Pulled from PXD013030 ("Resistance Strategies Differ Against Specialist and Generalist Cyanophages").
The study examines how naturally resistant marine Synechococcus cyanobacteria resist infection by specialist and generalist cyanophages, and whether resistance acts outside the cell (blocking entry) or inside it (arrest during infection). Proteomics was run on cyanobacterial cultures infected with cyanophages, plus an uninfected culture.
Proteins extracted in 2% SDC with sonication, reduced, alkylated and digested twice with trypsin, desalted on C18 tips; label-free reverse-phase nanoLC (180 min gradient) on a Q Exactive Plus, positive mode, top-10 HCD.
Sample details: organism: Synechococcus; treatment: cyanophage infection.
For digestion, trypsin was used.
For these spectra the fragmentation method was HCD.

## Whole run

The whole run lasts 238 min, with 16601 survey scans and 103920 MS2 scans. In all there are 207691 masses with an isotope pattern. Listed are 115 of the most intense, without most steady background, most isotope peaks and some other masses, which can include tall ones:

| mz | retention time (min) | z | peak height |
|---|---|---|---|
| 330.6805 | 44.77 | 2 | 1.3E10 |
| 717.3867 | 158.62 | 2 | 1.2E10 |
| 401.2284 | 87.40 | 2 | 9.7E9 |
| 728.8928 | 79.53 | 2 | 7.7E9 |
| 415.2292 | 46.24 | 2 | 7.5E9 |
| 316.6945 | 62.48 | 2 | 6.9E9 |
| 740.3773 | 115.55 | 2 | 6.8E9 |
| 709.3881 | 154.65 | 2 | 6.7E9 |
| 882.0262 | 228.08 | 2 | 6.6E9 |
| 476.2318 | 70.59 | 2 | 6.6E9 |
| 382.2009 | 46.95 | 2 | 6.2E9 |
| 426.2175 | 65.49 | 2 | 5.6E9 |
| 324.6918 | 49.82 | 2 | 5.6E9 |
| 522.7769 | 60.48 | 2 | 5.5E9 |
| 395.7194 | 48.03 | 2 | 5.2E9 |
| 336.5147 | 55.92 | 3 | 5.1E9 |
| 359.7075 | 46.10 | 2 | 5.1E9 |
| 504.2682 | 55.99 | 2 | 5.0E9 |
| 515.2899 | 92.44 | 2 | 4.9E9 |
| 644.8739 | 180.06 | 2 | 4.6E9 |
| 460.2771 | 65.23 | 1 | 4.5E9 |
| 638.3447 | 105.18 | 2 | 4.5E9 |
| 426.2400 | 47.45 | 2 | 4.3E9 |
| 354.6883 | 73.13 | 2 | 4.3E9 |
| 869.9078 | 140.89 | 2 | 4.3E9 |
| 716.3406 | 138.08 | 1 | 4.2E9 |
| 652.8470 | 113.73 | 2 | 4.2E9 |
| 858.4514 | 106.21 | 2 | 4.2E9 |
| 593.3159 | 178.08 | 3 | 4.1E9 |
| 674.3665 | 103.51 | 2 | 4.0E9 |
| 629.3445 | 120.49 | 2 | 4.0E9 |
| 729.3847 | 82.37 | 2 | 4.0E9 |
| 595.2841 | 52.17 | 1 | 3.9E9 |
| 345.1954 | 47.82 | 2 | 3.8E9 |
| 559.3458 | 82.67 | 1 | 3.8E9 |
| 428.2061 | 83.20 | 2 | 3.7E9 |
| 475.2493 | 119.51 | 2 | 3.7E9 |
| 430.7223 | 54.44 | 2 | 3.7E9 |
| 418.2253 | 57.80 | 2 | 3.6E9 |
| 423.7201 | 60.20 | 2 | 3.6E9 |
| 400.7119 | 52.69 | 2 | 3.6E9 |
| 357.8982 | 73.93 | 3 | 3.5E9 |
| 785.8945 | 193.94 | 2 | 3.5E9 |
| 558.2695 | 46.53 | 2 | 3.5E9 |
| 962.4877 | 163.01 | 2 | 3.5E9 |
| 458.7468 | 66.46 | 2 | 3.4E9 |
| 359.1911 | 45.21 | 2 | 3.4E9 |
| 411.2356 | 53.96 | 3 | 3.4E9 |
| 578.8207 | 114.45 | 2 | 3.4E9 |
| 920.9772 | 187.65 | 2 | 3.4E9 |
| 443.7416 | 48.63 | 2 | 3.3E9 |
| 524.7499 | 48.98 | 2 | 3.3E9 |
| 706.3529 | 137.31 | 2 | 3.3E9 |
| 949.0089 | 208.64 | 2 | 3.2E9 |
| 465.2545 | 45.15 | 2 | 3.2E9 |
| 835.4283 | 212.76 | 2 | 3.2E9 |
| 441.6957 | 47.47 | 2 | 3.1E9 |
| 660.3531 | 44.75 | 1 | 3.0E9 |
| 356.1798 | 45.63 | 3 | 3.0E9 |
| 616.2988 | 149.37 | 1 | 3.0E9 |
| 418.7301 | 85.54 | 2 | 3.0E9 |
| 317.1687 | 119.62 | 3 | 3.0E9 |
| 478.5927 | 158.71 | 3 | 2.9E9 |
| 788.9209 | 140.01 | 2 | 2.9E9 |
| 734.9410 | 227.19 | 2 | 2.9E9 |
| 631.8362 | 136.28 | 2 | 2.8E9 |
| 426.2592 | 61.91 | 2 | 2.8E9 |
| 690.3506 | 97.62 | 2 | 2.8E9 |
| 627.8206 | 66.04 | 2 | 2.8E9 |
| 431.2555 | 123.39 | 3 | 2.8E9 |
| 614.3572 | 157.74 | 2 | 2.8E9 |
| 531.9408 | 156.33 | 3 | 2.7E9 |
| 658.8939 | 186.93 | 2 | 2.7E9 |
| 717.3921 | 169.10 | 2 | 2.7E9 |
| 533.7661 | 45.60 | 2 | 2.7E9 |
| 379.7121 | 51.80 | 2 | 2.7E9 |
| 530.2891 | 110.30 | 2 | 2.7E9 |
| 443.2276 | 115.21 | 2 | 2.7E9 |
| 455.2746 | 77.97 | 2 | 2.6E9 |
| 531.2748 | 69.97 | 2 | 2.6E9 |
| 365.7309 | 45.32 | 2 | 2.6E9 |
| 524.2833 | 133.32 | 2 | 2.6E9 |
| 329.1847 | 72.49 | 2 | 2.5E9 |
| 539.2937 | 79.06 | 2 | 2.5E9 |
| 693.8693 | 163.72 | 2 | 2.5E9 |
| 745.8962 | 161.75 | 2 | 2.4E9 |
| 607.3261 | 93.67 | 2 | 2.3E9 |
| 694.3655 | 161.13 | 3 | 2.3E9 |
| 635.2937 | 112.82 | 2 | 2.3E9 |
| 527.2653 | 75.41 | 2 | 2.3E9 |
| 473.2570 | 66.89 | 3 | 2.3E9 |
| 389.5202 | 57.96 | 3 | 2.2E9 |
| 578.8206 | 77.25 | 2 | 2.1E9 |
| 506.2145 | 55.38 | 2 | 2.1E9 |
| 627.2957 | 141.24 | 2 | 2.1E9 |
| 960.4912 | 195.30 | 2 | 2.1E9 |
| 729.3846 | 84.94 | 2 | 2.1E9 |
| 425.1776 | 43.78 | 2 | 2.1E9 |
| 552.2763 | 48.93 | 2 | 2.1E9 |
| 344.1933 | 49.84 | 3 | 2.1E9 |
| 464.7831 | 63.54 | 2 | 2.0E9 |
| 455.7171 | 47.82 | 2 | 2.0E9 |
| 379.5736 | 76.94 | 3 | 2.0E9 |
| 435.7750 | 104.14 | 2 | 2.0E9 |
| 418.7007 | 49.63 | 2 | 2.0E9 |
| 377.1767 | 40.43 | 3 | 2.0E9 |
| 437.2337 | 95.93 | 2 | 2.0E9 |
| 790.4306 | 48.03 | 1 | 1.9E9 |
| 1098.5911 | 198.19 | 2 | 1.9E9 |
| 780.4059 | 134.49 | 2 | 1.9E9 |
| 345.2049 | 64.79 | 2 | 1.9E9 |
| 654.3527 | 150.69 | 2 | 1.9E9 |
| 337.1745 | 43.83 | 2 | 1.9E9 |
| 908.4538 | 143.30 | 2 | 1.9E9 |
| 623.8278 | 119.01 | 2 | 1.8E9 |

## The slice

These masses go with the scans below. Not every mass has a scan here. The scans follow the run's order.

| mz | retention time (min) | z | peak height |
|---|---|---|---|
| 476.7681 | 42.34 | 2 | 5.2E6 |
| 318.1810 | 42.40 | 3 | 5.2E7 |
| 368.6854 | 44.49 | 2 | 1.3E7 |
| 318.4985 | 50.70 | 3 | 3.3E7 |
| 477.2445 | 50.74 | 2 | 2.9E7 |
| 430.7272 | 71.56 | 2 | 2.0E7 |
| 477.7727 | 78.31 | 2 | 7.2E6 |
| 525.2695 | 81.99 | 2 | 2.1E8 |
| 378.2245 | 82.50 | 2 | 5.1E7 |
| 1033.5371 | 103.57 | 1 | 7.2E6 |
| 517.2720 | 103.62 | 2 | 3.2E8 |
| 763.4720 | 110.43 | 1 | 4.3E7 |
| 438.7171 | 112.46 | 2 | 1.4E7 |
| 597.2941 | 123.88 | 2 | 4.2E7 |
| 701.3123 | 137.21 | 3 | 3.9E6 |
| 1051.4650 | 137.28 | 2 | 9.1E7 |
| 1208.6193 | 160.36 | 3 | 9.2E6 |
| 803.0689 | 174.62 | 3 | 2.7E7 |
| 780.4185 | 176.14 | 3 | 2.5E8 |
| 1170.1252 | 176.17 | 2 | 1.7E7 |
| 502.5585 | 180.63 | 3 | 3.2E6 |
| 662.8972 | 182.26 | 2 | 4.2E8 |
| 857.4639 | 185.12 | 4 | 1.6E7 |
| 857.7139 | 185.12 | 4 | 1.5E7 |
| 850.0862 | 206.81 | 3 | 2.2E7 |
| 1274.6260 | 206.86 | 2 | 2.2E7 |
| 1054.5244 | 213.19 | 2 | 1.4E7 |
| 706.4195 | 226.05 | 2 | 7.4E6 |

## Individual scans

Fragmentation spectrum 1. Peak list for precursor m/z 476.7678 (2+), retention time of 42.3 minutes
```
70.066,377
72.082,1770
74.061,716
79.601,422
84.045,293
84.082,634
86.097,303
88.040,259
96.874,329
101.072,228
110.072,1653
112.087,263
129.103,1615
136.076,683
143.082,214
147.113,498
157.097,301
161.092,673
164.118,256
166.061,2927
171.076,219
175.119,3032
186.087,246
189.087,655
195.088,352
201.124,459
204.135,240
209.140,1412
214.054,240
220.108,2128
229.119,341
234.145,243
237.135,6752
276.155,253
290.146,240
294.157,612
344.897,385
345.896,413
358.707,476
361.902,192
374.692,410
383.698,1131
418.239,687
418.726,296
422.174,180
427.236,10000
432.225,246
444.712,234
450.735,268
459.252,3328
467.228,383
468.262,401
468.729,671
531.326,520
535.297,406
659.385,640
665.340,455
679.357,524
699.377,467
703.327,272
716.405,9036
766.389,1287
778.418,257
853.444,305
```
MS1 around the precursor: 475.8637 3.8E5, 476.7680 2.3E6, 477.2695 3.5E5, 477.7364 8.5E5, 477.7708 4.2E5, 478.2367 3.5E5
Proposed sequence: VHGQIKDR - high, 90%
Annotation:
  72.082 imm. V
  84.045 imm. Q-NH3
  84.082 imm. K-NH3
  86.097 imm. L/I
  88.040 imm. D
  101.072 imm. Q
  110.072 imm. H
  112.087 imm. R-NH3
  175.119 y1+
  186.087 GQ internal
  195.088 HG internal
  209.140 a2+
  237.135 b2+
  290.146 y2+
  294.157 b3+
  358.707 y6++
  418.239 y3+
  418.726 y7-NH3++
  427.236 y7++
  468.262 precursor-NH3++
  531.326 y4+
  535.297 b5+
  659.385 y5+
  699.377 y6-NH3+
  716.405 y6+
  778.418 b7+

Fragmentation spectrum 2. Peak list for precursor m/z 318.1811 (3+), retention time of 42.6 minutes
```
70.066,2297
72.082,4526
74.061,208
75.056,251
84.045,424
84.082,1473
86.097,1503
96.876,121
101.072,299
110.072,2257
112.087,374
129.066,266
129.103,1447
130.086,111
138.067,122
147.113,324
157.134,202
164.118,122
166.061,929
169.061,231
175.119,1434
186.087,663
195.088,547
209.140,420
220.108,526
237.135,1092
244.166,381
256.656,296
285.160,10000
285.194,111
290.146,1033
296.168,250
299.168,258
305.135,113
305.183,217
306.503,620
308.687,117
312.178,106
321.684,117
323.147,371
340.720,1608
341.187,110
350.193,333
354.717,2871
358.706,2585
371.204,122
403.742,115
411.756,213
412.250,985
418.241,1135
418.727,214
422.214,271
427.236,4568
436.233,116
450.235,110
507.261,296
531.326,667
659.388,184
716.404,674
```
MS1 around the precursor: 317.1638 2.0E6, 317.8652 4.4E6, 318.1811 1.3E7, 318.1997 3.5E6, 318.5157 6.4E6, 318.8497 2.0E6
Same neutral mass as scan 1, in a different charge state and at about the same time. Shared peaks include scan 1's y1+, y2+, y3+, y4+, y5+, y6+, y6++ and y7++.
Proposed sequence: VHGQIKDR - high, 90%
Annotation:
  72.082 imm. V
  84.045 imm. Q-NH3
  84.082 imm. K-NH3
  86.097 imm. L/I
  101.072 imm. Q
  110.072 imm. H
  112.087 imm. R-NH3
  175.119 y1+
  186.087 GQ internal
  195.088 HG internal
  209.140 a2+
  237.135 b2+
  285.160 y7+++
  290.146 y2+
  312.178 precursor-H2O+++
  321.684 y5-NH3++
  323.147 HGQ internal
  350.193 y6-NH3++
  358.706 y6++
  418.241 y3+
  418.727 y7-NH3++
  422.214 b4+
  427.236 y7++
  436.233 HGQI internal
  531.326 y4+
  659.388 y5+
  716.404 y6+

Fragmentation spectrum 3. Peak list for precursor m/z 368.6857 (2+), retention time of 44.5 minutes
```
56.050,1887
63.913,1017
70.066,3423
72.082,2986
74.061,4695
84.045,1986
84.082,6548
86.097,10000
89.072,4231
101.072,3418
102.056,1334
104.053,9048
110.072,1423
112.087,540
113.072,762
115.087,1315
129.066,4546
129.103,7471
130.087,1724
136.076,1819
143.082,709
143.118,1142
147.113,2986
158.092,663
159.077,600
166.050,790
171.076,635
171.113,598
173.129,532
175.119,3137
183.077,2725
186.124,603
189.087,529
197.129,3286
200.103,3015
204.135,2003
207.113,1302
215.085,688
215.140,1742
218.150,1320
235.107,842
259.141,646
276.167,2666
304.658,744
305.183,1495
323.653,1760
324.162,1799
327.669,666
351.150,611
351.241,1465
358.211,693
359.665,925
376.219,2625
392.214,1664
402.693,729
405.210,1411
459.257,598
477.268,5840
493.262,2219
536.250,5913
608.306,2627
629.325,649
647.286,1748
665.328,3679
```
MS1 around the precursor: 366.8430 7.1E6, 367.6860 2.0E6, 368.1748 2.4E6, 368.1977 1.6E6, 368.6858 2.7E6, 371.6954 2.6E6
Proposed sequence: AGMTGTAK - very high, 99%
Annotation:
  74.061 imm. T
  84.082 imm. K-NH3
  101.072 a2+
  104.053 imm. M
  129.066 b2+
  129.103 y1-H2O+
  130.087 y1-NH3+
  147.113 y1+
  218.150 y2+
  304.658 y6++
  324.162 y7-H2O++
  358.211 y4-H2O+
  376.219 y4+
  459.257 y5-H2O+
  477.268 y5+
  608.306 y6+
  665.328 y7+

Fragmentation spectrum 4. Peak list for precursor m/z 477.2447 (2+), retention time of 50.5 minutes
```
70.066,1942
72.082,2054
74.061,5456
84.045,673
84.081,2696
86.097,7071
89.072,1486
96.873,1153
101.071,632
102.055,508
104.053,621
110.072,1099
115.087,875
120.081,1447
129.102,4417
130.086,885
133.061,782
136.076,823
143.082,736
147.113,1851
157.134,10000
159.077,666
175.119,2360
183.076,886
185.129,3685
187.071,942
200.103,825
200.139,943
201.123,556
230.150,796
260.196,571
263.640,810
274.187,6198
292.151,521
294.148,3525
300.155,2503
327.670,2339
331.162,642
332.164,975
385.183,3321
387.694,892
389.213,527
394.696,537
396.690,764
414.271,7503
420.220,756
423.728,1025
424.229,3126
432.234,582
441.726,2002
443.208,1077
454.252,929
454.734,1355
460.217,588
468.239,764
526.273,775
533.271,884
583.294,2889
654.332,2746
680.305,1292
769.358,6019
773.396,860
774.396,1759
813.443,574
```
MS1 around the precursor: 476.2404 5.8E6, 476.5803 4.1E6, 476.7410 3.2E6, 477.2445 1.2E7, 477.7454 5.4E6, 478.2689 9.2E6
Proposed sequence: ALDAGHDVR - very high, 99%
Annotation:
  72.082 imm. V
  86.097 imm. L/I
  110.072 imm. H
  157.134 a2+
  159.077 DA-CO internal
  175.119 y1+
  185.129 b2+
  187.071 DA internal
  263.640 y4++
  274.187 y2+
  292.151 y5++
  300.155 b3+
  327.670 y6++
  385.183 y7++
  389.213 y3+
  441.726 y8++
  468.239 precursor-H2O++
  526.273 y4+
  583.294 y5+
  654.332 y6+
  680.305 b7+
  769.358 y7+

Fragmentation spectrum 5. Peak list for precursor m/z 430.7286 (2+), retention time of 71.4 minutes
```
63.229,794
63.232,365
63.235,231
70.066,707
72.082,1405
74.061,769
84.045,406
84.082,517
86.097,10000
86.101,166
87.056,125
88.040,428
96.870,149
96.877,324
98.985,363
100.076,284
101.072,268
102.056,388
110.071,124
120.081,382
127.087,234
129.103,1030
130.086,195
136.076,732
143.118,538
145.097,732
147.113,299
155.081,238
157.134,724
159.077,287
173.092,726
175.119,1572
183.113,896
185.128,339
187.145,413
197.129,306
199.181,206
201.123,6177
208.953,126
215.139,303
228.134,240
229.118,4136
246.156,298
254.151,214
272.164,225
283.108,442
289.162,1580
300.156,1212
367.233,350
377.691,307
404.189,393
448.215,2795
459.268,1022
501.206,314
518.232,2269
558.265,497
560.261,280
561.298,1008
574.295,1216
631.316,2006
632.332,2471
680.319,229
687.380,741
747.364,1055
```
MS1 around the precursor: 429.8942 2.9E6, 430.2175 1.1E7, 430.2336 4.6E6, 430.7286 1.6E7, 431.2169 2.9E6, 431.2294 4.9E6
Proposed sequence: LDALGTDR - high, 95%
Annotation:
  74.061 imm. T
  86.097 imm. L/I
  88.040 imm. D
  157.134 AL-CO internal
  159.077 GT internal
  175.119 y1+
  185.128 AL internal
  201.123 a2+
  229.118 b2+
  300.156 b3+
  448.215 y4+
  561.298 y5+
  632.332 y6+
  747.364 y7+

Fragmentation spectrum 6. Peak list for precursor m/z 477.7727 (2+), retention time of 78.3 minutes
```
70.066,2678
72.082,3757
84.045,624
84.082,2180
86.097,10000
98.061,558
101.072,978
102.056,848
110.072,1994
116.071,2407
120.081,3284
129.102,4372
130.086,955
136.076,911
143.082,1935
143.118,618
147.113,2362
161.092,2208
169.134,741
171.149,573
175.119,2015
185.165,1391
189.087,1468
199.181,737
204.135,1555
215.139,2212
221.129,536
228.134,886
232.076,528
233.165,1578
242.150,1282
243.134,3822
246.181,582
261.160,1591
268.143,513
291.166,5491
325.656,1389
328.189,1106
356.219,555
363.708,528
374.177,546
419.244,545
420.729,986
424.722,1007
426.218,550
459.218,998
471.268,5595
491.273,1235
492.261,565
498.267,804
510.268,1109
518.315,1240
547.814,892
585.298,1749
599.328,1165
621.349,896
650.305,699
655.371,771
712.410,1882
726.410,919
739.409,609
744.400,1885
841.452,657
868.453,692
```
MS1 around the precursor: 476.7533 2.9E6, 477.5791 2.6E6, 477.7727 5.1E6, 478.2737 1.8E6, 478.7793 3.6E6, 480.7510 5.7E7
Proposed sequence: LELQPAGAR - very high, 99%
Annotation:
  70.066 imm. P
  84.045 imm. E-H2O
  86.097 imm. L/I
  101.072 imm. Q
  102.056 imm. E
  175.119 y1+
  215.139 a2+
  243.134 b2+
  356.219 b3+
  471.268 y5+
  599.328 y6+
  712.410 y7+
  841.452 y8+

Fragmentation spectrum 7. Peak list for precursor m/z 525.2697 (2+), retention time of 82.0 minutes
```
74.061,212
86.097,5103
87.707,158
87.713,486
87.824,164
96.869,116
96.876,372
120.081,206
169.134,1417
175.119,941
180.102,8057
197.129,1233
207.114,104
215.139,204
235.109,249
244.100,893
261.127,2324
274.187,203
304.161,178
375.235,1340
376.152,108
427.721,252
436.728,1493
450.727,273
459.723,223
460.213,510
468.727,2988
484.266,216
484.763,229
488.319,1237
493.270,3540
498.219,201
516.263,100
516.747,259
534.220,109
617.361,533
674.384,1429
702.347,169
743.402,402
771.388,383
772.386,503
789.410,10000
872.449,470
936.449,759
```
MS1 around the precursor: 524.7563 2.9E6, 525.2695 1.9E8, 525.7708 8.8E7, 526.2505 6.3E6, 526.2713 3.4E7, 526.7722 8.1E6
Proposed sequence: M[+15.9949]DGLELLSR - low, 55% or M[+15.9949]DLGELLSR - very low, 10%
These differ by one swap of neighbours.
Annotation, assuming the first:
  86.097 imm. L/I
  175.119 y1+
  375.235 y3+
  488.319 y4+
  493.270 precursor-CH4SO++
  498.219 b5-CH4SO+
  516.263 precursor-H2O++
  516.747 precursor-NH3++
  617.361 y5+

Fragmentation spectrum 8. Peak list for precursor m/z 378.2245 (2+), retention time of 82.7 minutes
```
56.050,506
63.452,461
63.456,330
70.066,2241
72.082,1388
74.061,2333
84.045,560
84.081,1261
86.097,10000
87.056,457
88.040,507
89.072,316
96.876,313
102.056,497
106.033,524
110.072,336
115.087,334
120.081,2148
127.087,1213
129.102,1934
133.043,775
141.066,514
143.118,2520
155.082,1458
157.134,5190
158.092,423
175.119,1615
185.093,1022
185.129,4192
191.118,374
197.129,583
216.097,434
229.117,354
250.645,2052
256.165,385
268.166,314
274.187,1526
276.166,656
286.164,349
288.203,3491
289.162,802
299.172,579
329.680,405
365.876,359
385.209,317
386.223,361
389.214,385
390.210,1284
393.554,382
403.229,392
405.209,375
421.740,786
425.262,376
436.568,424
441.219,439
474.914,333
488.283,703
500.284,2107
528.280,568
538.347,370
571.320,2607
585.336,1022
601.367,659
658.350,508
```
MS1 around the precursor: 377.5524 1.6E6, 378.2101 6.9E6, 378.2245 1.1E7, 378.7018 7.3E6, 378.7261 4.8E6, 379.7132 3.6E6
Proposed sequence: ALAPDLR - high, 90%
Annotation:
  70.066 imm. P
  86.097 imm. L/I
  88.040 imm. D
  157.134 a2+
  158.092 y1-NH3+
  175.119 y1+
  185.129 b2+
  229.117 DL internal
  250.645 y4++
  256.165 b3+
  286.164 y5++
  288.203 y2+
  403.229 y3+
  500.284 y4+
  571.320 y5+

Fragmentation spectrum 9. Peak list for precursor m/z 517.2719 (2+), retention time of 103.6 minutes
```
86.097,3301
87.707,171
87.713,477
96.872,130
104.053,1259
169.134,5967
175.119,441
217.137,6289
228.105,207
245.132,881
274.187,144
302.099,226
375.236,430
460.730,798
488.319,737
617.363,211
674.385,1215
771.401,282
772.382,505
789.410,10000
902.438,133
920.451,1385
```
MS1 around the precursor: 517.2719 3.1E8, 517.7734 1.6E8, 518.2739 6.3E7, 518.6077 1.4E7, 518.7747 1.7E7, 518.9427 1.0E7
Proposed sequence: MDGLELLSR - high, 90%
Annotation:
  86.097 imm. L/I
  104.053 imm. M
  175.119 y1+
  375.236 y3+
  488.319 y4+
  617.363 y5+

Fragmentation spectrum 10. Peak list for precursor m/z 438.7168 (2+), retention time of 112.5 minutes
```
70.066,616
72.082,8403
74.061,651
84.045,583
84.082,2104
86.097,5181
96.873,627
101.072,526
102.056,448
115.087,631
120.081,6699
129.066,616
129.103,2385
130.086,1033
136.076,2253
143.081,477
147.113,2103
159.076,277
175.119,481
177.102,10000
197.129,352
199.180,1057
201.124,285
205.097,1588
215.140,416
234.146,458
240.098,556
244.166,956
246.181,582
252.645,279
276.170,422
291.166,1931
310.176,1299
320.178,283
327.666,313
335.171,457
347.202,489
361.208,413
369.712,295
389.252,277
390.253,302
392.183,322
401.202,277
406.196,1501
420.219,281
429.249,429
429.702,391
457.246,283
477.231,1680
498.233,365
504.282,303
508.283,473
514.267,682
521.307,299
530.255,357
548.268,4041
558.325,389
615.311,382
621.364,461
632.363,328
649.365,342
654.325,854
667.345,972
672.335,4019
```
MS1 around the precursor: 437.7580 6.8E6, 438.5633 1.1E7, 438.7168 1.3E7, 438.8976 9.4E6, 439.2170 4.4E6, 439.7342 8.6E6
Proposed sequence: GFGTGFYK - very high, 99%
Annotation:
  74.061 imm. T
  84.082 imm. K-NH3
  120.081 imm. F
  129.103 y1-H2O+
  130.086 y1-NH3+
  136.076 imm. Y
  147.113 y1+
  159.076 GT internal
  177.102 a2+
  205.097 b2+
  310.176 y2+
  327.666 y6-H2O++
  401.202 y7-H2O++
  457.246 y3+
  514.267 y4+
  615.311 y5+
  654.325 y6-H2O+
  672.335 y6+

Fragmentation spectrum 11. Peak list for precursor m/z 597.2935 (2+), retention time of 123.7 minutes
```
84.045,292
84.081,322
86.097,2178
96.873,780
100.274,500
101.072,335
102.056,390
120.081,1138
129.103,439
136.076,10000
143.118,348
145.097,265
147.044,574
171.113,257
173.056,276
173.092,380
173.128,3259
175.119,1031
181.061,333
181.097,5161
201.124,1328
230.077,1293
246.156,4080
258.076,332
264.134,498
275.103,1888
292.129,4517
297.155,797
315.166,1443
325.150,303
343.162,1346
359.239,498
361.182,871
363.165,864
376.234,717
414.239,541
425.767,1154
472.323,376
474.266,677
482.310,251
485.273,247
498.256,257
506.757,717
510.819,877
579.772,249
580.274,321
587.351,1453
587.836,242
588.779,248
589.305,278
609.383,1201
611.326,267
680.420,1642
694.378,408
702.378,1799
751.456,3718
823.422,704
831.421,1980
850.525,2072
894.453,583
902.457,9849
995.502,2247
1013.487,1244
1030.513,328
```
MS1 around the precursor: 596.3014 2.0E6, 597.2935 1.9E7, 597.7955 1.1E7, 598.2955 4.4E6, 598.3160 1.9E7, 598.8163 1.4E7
Proposed sequence: YQAEDLIDAR - very high, 99%
Annotation:
  84.045 imm. E-H2O
  86.097 imm. L/I
  101.072 imm. Q
  102.056 imm. E
  136.076 imm. Y
  175.119 y1+
  246.156 y2+
  264.134 a2+
  275.103 b2-NH3+
  292.129 b2+
  361.182 y3+
  363.165 b3+
  474.266 y4+
  506.757 y9-H2O++
  587.351 y5+
  588.779 precursor-NH3++
  702.378 y6+
  831.421 y7+
  902.457 y8+
  1013.487 y9-NH3+
  1030.513 y9+

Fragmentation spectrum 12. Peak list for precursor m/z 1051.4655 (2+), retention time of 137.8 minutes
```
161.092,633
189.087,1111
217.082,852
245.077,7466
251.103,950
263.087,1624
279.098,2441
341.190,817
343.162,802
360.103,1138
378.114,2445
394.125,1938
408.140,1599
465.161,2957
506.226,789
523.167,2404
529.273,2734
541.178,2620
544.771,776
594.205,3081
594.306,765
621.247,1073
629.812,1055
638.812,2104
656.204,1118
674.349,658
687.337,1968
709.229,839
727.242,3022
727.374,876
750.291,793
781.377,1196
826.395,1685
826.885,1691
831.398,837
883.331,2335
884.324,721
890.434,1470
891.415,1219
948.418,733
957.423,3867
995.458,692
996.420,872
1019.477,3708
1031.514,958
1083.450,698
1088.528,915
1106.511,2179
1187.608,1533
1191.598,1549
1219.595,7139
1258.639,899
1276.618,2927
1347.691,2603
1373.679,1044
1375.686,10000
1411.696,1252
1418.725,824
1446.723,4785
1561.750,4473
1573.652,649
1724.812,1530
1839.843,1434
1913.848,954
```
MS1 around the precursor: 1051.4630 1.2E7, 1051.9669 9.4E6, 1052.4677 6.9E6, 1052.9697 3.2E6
Proposed sequence: STPSRPTYESLGVADYDED - very high, 99%
Annotation:
  161.092 a2+
  189.087 b2+
  217.082 ES internal
  245.077 y2-H2O+
  251.103 DY-CO internal
  263.087 y2+
  279.098 DY internal
  341.190 PSR internal
  343.162 GVAD internal
  360.103 y3-H2O+
  378.114 y3+
  394.125 DYD internal
  408.140 YDE internal
  465.161 ADYD internal
  523.167 y4-H2O+
  529.273 b5+
  541.178 y4+
  629.812 b12-H2O++
  638.812 b12++
  656.204 y5+
  709.229 y6-H2O+
  727.242 y6+
  727.374 b7+
  781.377 b15++
  883.331 y8+
  890.434 b8+
  948.418 y17-H2O++
  957.423 y17++
  996.420 y9+
  1019.477 b9+
  1083.450 y10+
  1106.511 b10+
  1191.598 a11+
  1219.595 b11+
  1276.618 b12+
  1347.691 a13+
  1375.686 b13+
  1418.725 a14+
  1446.723 b14+
  1561.750 b15+
  1573.652 y14+
  1724.812 b16+
  1839.843 b17+
  1913.848 y17+

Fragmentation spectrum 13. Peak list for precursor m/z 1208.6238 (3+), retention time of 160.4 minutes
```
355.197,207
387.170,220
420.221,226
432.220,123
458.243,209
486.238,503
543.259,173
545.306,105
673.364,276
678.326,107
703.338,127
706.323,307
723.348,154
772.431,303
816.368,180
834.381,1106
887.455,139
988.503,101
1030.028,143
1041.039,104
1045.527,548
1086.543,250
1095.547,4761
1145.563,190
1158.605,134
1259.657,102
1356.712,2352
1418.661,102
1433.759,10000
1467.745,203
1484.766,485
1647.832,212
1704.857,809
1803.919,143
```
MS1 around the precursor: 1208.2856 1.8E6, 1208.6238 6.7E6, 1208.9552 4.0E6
Proposed sequence: FVQAGSEVSALLGRM[+15.9949]PSAVGYQPTLGTDVGALQER with an M+3 precursor - high, 90%
Annotation:
  355.197 PSAV internal
  432.220 y3+
  486.238 b5-NH3+
  545.306 y4+
  673.364 y6+
  772.431 y7+
  887.455 y8+
  988.503 y9+
  1030.028 y20++
  1045.527 y10+
  1158.605 y11+
  1259.657 b13+
  1356.712 y13+
  1467.745 y14-NH3+
  1484.766 y14+
  1647.832 y15+
  1704.857 y16+
  1803.919 y17+

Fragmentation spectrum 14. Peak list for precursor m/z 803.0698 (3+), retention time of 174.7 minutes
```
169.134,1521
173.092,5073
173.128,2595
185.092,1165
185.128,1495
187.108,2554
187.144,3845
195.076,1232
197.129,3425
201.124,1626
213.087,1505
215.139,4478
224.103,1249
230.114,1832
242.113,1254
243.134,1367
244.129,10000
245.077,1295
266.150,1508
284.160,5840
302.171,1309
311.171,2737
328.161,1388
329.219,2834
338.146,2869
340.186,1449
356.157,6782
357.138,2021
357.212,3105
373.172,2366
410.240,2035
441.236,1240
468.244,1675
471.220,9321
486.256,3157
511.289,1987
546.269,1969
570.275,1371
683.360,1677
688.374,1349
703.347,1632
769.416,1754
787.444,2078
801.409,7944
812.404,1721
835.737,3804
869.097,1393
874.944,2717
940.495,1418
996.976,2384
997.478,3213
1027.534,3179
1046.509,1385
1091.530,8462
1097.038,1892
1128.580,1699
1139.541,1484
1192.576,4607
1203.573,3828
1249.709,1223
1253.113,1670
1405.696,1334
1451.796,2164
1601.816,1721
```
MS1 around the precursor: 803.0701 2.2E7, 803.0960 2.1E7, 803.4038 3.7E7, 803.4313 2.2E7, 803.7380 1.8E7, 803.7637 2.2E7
Proposed sequence: ITSIDEFPVNVTPSSHM[+15.9949]LFTR - high, 90%
Annotation:
  187.144 a2+
  197.129 b2-H2O+
  215.139 b2+
  284.160 b3-H2O+
  302.171 b3+
  311.171 PVN internal
  373.172 TPSS internal
  410.240 PVNV internal
  511.289 PVNVT internal
  546.269 y9++
  683.360 y5+
  703.347 y12++
  769.416 y14-CH4SO++
  801.409 y14++
  874.944 y15++
  996.976 y17++
  997.478 y17++ isotope
  1027.534 y9-CH4SO+
  1091.530 y9+
  1097.038 y19++
  1128.580 y10-CH4SO+
  1192.576 y10+
  1405.696 y12+
  1601.816 y14+

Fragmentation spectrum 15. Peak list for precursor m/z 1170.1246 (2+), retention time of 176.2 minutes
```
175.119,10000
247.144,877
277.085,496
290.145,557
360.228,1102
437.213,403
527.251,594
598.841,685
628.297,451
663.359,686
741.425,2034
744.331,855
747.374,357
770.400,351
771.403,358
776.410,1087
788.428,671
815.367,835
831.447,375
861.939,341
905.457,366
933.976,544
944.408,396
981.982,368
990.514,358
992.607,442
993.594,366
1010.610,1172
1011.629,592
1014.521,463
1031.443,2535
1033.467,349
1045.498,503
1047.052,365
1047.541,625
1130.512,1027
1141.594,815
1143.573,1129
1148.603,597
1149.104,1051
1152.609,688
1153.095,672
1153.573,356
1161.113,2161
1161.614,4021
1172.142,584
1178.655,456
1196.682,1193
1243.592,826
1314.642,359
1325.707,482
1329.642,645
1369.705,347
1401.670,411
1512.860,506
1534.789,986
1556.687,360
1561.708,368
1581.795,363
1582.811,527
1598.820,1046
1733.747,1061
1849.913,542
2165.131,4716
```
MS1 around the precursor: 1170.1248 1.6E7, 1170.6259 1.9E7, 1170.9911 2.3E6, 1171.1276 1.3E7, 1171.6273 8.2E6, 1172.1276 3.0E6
Proposed sequence: FVLIGSGNPEEGELRPQLLDR - very high, 99%
Annotation:
  175.119 y1+
  247.144 b2+
  290.145 y2+
  360.228 b3+
  598.841 y10++
  663.359 y11++
  741.425 y6+
  771.403 b8-NH3+
  776.410 y13++
  788.428 b8+
  861.939 y15++
  905.457 y16++
  933.976 y17++
  981.982 y18-NH3++
  990.514 y18++
  992.607 y8-H2O+
  993.594 y8-NH3+
  1010.610 y8+
  1014.521 b10+
  1047.052 y19++
  1143.573 b11+
  1161.113 precursor-H2O++
  1161.614 precursor-NH3++
  1178.655 y10-H2O+
  1196.682 y10+
  1325.707 y11+
  1329.642 b13+
  1534.789 y13-NH3+
  1581.795 b15-NH3+
  1582.811 b15-NH3+ isotope
  1598.820 b15+
  1849.913 y17-NH3+
  2165.131 b20+

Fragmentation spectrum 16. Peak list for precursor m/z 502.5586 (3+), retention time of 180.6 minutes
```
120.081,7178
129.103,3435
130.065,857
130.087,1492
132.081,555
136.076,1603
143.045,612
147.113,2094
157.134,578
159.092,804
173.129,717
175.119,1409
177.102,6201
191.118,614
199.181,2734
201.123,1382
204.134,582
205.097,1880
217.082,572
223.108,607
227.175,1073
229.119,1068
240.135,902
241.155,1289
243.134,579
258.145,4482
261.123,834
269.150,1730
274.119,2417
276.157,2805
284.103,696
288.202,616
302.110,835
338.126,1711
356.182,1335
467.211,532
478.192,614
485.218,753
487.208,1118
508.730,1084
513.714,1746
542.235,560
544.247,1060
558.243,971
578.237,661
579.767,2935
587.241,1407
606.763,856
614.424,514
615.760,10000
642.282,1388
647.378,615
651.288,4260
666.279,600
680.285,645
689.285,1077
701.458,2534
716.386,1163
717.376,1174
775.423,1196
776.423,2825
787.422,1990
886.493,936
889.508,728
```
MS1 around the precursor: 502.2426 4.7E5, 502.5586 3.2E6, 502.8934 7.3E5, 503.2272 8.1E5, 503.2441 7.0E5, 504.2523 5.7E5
Proposed sequence: GFAFVDLANAADEK plus a calcium ion in place of two protons (+37.947 Da), site not determined - low, 40%
Annotation:
  120.081 imm. F
  129.103 y1-H2O+
  130.087 y1-NH3+
  147.113 y1+
  177.102 a2+
  205.097 b2+
  258.145 y2-H2O+
  276.157 y2+
  542.235 y10++
  606.763 y11-H2O++
  642.282 y12-H2O++
  651.288 y12++

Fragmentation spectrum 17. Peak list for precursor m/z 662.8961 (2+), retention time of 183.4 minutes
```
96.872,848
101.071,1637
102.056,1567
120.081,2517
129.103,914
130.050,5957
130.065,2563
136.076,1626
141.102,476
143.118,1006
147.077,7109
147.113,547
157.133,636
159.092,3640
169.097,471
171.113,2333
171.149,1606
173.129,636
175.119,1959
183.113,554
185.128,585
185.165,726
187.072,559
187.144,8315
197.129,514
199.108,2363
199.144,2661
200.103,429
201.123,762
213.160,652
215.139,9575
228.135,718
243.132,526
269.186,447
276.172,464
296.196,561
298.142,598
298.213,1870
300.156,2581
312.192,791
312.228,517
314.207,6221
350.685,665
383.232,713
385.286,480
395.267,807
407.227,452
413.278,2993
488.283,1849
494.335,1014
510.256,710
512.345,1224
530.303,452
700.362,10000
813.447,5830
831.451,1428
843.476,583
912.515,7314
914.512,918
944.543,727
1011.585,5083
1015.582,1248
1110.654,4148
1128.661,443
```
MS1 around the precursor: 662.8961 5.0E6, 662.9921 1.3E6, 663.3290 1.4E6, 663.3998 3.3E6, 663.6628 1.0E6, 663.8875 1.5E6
Proposed sequence: TIVVVLPDLAER - very high, 99%
Annotation:
  102.056 imm. E
  157.133 LA-CO internal
  171.149 VV-CO internal
  175.119 y1+
  185.128 LA internal
  185.165 IV-CO internal
  187.144 a2+
  197.129 b2-H2O+
  199.144 VV internal
  213.160 IV internal
  215.139 b2+
  296.196 b3-H2O+
  298.213 VVV internal
  300.156 DLA internal
  312.228 IVV internal
  314.207 b3+
  350.685 y6++
  395.267 b4-H2O+
  407.227 y7++
  413.278 b4+
  488.283 y4+
  494.335 b5-H2O+
  512.345 b5+
  700.362 y6+
  813.447 y7+
  912.515 y8+
  1011.585 y9+
  1110.654 y10+

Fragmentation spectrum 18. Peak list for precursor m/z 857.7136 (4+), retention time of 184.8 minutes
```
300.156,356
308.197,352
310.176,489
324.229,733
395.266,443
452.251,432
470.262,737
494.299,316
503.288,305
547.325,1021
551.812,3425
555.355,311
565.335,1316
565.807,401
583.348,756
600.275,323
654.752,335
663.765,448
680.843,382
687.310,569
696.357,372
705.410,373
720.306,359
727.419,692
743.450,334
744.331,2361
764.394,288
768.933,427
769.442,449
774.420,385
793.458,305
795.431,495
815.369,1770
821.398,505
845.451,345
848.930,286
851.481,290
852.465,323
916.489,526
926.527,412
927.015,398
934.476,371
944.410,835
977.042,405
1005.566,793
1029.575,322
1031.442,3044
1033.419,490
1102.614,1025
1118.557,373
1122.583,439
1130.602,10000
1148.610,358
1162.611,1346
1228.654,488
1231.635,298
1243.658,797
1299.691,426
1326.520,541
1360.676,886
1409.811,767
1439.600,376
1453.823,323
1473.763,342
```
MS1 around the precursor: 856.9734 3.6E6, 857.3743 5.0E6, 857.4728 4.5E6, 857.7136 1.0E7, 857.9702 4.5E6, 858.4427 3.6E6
Proposed sequence: LADIVDHPQELEITGEQKPPIPPIVGTVEYK with an M+2 precursor - high, 90%
Annotation:
  300.156 b3+
  308.197 PPI internal
  310.176 y2+
  494.299 b5-H2O+
  503.288 y9++
  551.812 y10++
  565.335 PPIVGT internal
  680.843 b12++
  696.357 y6+
  705.410 y13++
  764.394 b7+
  795.431 y7+
  926.527 y17++
  977.042 y18++
  1005.566 y9+
  1102.614 y10+
  1118.557 b10+
  1162.611 b21++
  1231.635 b11+
  1360.676 b12+
  1409.811 y13+
  1473.763 b13+

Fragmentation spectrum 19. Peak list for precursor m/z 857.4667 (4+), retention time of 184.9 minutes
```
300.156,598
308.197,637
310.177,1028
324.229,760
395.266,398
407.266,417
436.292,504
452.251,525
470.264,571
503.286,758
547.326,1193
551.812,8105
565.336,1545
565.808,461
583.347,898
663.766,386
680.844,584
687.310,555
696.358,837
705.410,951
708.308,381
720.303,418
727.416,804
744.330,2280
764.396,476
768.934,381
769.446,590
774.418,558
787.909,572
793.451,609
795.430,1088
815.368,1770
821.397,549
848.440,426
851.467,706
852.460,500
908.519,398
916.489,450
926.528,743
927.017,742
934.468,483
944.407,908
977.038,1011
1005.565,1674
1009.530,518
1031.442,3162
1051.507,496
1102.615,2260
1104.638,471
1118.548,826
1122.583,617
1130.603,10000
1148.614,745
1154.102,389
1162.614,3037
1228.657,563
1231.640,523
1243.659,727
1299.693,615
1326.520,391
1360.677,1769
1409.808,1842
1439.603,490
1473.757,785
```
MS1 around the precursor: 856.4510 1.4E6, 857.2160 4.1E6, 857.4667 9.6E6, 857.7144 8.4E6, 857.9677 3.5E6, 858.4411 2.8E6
Proposed sequence: LADIVDHPQELEITGEQKPPIPPIVGTVEYK with an M+1 precursor - very high, 99%
Annotation:
  300.156 b3+
  308.197 PPI internal
  310.177 y2+
  407.266 PPIV internal
  436.292 KPPI internal
  503.286 y9++
  551.812 y10++
  565.336 PPIVGT internal
  680.844 b12++
  696.358 y6+
  705.410 y13++
  764.396 b7+
  787.909 b14++
  795.430 y7+
  908.519 y8+
  977.038 y18++
  1005.565 y9+
  1102.615 y10+
  1118.548 b10+
  1154.102 b21-NH3++
  1162.614 b21++
  1231.640 b11+
  1360.677 b12+
  1409.808 y13+
  1473.757 b13+

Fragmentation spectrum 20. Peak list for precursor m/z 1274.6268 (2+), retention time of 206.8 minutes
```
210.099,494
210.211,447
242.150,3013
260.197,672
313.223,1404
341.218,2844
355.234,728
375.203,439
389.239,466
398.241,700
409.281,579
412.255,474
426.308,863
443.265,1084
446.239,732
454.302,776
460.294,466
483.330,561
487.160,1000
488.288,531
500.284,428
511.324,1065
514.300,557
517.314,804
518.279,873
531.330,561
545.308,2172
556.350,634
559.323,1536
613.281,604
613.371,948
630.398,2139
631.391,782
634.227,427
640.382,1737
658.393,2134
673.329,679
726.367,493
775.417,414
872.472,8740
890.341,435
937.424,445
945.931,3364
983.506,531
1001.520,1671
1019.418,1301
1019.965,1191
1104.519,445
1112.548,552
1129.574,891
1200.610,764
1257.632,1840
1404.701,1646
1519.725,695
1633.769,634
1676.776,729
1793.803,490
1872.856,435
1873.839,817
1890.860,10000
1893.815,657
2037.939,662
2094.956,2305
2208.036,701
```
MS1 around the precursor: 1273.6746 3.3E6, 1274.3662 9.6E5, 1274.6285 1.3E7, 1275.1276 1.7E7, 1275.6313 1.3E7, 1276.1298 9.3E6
Proposed sequence: GLAVLGFPC[+57.0215]NDFGAQEPGSLEEIK - very high, 99%
Annotation:
  242.150 b3+
  260.197 y2+
  313.223 a4+
  341.218 b4+
  389.239 y3+
  426.308 a5+
  454.302 b5+
  483.330 a6+
  487.160 PC[+57.0215]ND internal
  511.324 b6+
  518.279 y4+
  613.281 PGSLEE internal
  630.398 a7+
  634.227 PC[+57.0215]NDF internal
  640.382 b7-H2O+
  658.393 b7+
  775.417 y7+
  872.472 y8+
  937.424 y17-NH3++
  945.931 y17++
  983.506 y9-H2O+
  1001.520 y9+
  1104.519 y20++
  1112.548 y10-NH3+
  1129.574 y10+
  1200.610 y11+
  1257.632 y12+
  1404.701 y13+
  1519.725 y14+
  1633.769 y15+
  1676.776 b16+
  1793.803 y16+
  1872.856 y17-H2O+
  1873.839 y17-NH3+
  1890.860 y17+
  2037.939 y18+
  2094.956 y19+
  2208.036 y20+

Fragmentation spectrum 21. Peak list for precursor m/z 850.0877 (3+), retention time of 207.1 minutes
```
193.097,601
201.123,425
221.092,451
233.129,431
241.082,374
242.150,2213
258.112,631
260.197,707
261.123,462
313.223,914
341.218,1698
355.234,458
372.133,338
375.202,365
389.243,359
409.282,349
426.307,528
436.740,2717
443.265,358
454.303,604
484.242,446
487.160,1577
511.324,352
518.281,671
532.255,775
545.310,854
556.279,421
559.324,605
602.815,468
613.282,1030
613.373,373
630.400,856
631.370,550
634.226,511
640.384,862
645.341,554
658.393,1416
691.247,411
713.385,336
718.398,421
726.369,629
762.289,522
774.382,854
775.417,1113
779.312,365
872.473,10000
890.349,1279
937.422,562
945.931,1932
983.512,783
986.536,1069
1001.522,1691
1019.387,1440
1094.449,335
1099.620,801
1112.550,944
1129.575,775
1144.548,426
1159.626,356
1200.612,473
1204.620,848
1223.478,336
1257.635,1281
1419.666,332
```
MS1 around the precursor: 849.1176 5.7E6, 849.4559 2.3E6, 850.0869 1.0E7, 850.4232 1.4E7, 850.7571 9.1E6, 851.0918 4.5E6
The same neutral mass as scan 20, at another charge and at about the same time. The peaks in common include that scan's y4+, y7+, y8+, y9+, y10+, y11+, y12+ and y17++.
Proposed sequence: GLAVLGFPC[+57.0215]NDFGAQEPGSLEEIK - very high, 99%
Annotation:
  201.123 SL internal
  242.150 b3+
  260.197 y2+
  313.223 a4+
  341.218 b4+
  372.133 PC[+57.0215]N internal
  389.243 y3+
  426.307 a5+
  436.740 y8++
  454.303 b5+
  484.242 PGSLE internal
  487.160 PC[+57.0215]ND internal
  511.324 b6+
  518.281 y4+
  613.282 PGSLEE internal
  630.400 a7+
  631.370 y5+
  634.226 PC[+57.0215]NDF internal
  640.384 b7-H2O+
  658.393 b7+
  691.247 PC[+57.0215]NDFG internal
  718.398 y6+
  775.417 y7+
  872.473 y8+
  937.422 y17-NH3++
  945.931 y17++
  983.512 y9-H2O+
  1001.522 y9+
  1112.550 y10-NH3+
  1129.575 y10+
  1144.548 b11+
  1200.612 y11+
  1257.635 y12+
  1419.666 b14+
Apparently also in the isolation window: AAAADSLLLVELPMER [z=2] - y4+ 532.255, y5+ 645.341, b8+ 713.385, y6+ 774.382, y8+ 986.536, y9+ 1099.620

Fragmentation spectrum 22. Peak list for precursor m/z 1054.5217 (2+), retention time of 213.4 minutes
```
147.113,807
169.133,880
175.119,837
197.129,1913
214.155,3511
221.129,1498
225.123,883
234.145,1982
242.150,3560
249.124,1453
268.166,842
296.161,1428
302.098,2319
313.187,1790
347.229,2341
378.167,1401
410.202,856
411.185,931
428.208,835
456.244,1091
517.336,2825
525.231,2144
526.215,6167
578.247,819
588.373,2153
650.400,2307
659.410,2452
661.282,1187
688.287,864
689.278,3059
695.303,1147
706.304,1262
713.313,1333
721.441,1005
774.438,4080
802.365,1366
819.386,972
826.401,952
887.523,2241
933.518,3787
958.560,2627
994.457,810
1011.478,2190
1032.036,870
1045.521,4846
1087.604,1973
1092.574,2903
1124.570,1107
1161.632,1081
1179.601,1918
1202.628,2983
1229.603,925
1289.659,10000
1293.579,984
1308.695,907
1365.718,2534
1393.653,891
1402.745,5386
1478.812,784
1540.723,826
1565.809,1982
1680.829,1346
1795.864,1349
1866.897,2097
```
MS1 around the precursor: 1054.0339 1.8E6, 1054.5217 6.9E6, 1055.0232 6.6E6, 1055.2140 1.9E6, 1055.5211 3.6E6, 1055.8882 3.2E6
Proposed sequence: QLADDYLSDEAIDAAGLLSK - very high, 99%
Annotation:
  147.113 y1+
  214.155 a2+
  225.123 b2-NH3+
  234.145 y2+
  242.150 b2+
  296.161 b3-NH3+
  302.098 ADD internal
  313.187 b3+
  347.229 y3+
  410.202 b4-H2O+
  411.185 b4-NH3+
  517.336 y5+
  525.231 b5-H2O+
  526.215 b5-NH3+
  588.373 y6+
  659.410 y7+
  689.278 b6-NH3+
  706.304 b6+
  774.438 y8+
  802.365 b7-NH3+
  819.386 b7+
  887.523 y9+
  958.560 y10+
  1045.521 precursor-H2O++
  1087.604 y11+
  1202.628 y12+
  1289.659 y13+
  1402.745 y14+
  1565.809 y15+
  1680.829 y16+
  1795.864 y17+
  1866.897 y18+

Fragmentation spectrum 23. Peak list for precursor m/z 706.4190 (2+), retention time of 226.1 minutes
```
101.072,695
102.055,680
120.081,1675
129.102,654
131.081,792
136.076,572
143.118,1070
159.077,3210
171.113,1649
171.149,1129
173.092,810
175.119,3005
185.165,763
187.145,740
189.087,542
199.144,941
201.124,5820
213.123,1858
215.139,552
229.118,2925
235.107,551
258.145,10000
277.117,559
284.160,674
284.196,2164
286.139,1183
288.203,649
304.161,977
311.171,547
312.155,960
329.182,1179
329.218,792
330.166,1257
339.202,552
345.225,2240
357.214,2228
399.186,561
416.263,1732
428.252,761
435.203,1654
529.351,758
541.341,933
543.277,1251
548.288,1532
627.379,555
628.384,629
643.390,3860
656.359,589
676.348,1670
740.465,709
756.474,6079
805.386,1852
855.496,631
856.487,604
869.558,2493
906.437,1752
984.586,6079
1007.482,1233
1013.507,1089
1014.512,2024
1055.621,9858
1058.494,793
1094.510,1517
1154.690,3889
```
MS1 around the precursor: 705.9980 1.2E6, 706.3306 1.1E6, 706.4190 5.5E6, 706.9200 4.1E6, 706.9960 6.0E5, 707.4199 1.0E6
Proposed sequence: SAVVADILNIAGIR - very high, 99%
Annotation:
  131.081 a2+
  143.118 AV-CO internal
  159.077 b2+
  171.113 AV internal
  171.149 VV-CO internal
  175.119 y1+
  199.144 VV internal
  201.124 DI-CO internal
  229.118 DI internal
  258.145 b3+
  286.139 VAD internal
  288.203 y2+
  329.218 a4+
  339.202 b4-H2O+
  345.225 y3+
  357.214 b4+
  416.263 y4+
  428.252 b5+
  529.351 y5+
  543.277 b6+
  627.379 y12++
  643.390 y6+
  656.359 b7+
  756.474 y7+
  869.558 y8+
  984.586 y9+
  1055.621 y10+
  1154.690 y11+

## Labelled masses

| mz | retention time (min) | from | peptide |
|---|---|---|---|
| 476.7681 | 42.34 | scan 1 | VHGQIKDR |
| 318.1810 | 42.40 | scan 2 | VHGQIKDR |
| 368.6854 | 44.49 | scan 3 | AGMTGTAK |
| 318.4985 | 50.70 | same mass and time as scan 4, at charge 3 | ALDAGHDVR |
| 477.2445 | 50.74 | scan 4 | ALDAGHDVR |
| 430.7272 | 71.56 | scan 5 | LDALGTDR |
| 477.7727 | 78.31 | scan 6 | LELQPAGAR |
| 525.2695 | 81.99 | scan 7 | M[+15.9949]DGLELLSR (uncertain) |
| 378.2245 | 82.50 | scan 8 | ALAPDLR |
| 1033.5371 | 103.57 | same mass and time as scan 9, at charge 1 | MDGLELLSR |
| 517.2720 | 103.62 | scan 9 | MDGLELLSR |
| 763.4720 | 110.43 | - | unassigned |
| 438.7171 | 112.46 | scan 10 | GFGTGFYK |
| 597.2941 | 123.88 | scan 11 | YQAEDLIDAR |
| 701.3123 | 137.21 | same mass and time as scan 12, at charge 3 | STPSRPTYESLGVADYDED |
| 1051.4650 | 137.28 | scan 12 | STPSRPTYESLGVADYDED |
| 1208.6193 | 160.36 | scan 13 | FVQAGSEVSALLGRM[+15.9949]PSAVGYQPTLGTDVGALQER with an M+3 precursor |
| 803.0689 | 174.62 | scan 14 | ITSIDEFPVNVTPSSHM[+15.9949]LFTR |
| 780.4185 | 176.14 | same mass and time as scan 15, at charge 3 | FVLIGSGNPEEGELRPQLLDR |
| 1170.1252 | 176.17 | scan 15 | FVLIGSGNPEEGELRPQLLDR |
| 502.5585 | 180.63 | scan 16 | GFAFVDLANAADEK and a calcium ion in place of two protons (+37.947 Da), position not fixed by the fragments (only a guess) |
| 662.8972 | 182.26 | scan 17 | TIVVVLPDLAER |
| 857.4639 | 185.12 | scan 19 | LADIVDHPQELEITGEQKPPIPPIVGTVEYK with an M+1 precursor |
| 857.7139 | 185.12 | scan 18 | LADIVDHPQELEITGEQKPPIPPIVGTVEYK with an M+2 precursor |
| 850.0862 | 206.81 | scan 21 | GLAVLGFPC[+57.0215]NDFGAQEPGSLEEIK |
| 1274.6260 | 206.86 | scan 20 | GLAVLGFPC[+57.0215]NDFGAQEPGSLEEIK |
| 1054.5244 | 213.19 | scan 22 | QLADDYLSDEAIDAAGLLSK |
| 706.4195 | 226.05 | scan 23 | SAVVADILNIAGIR |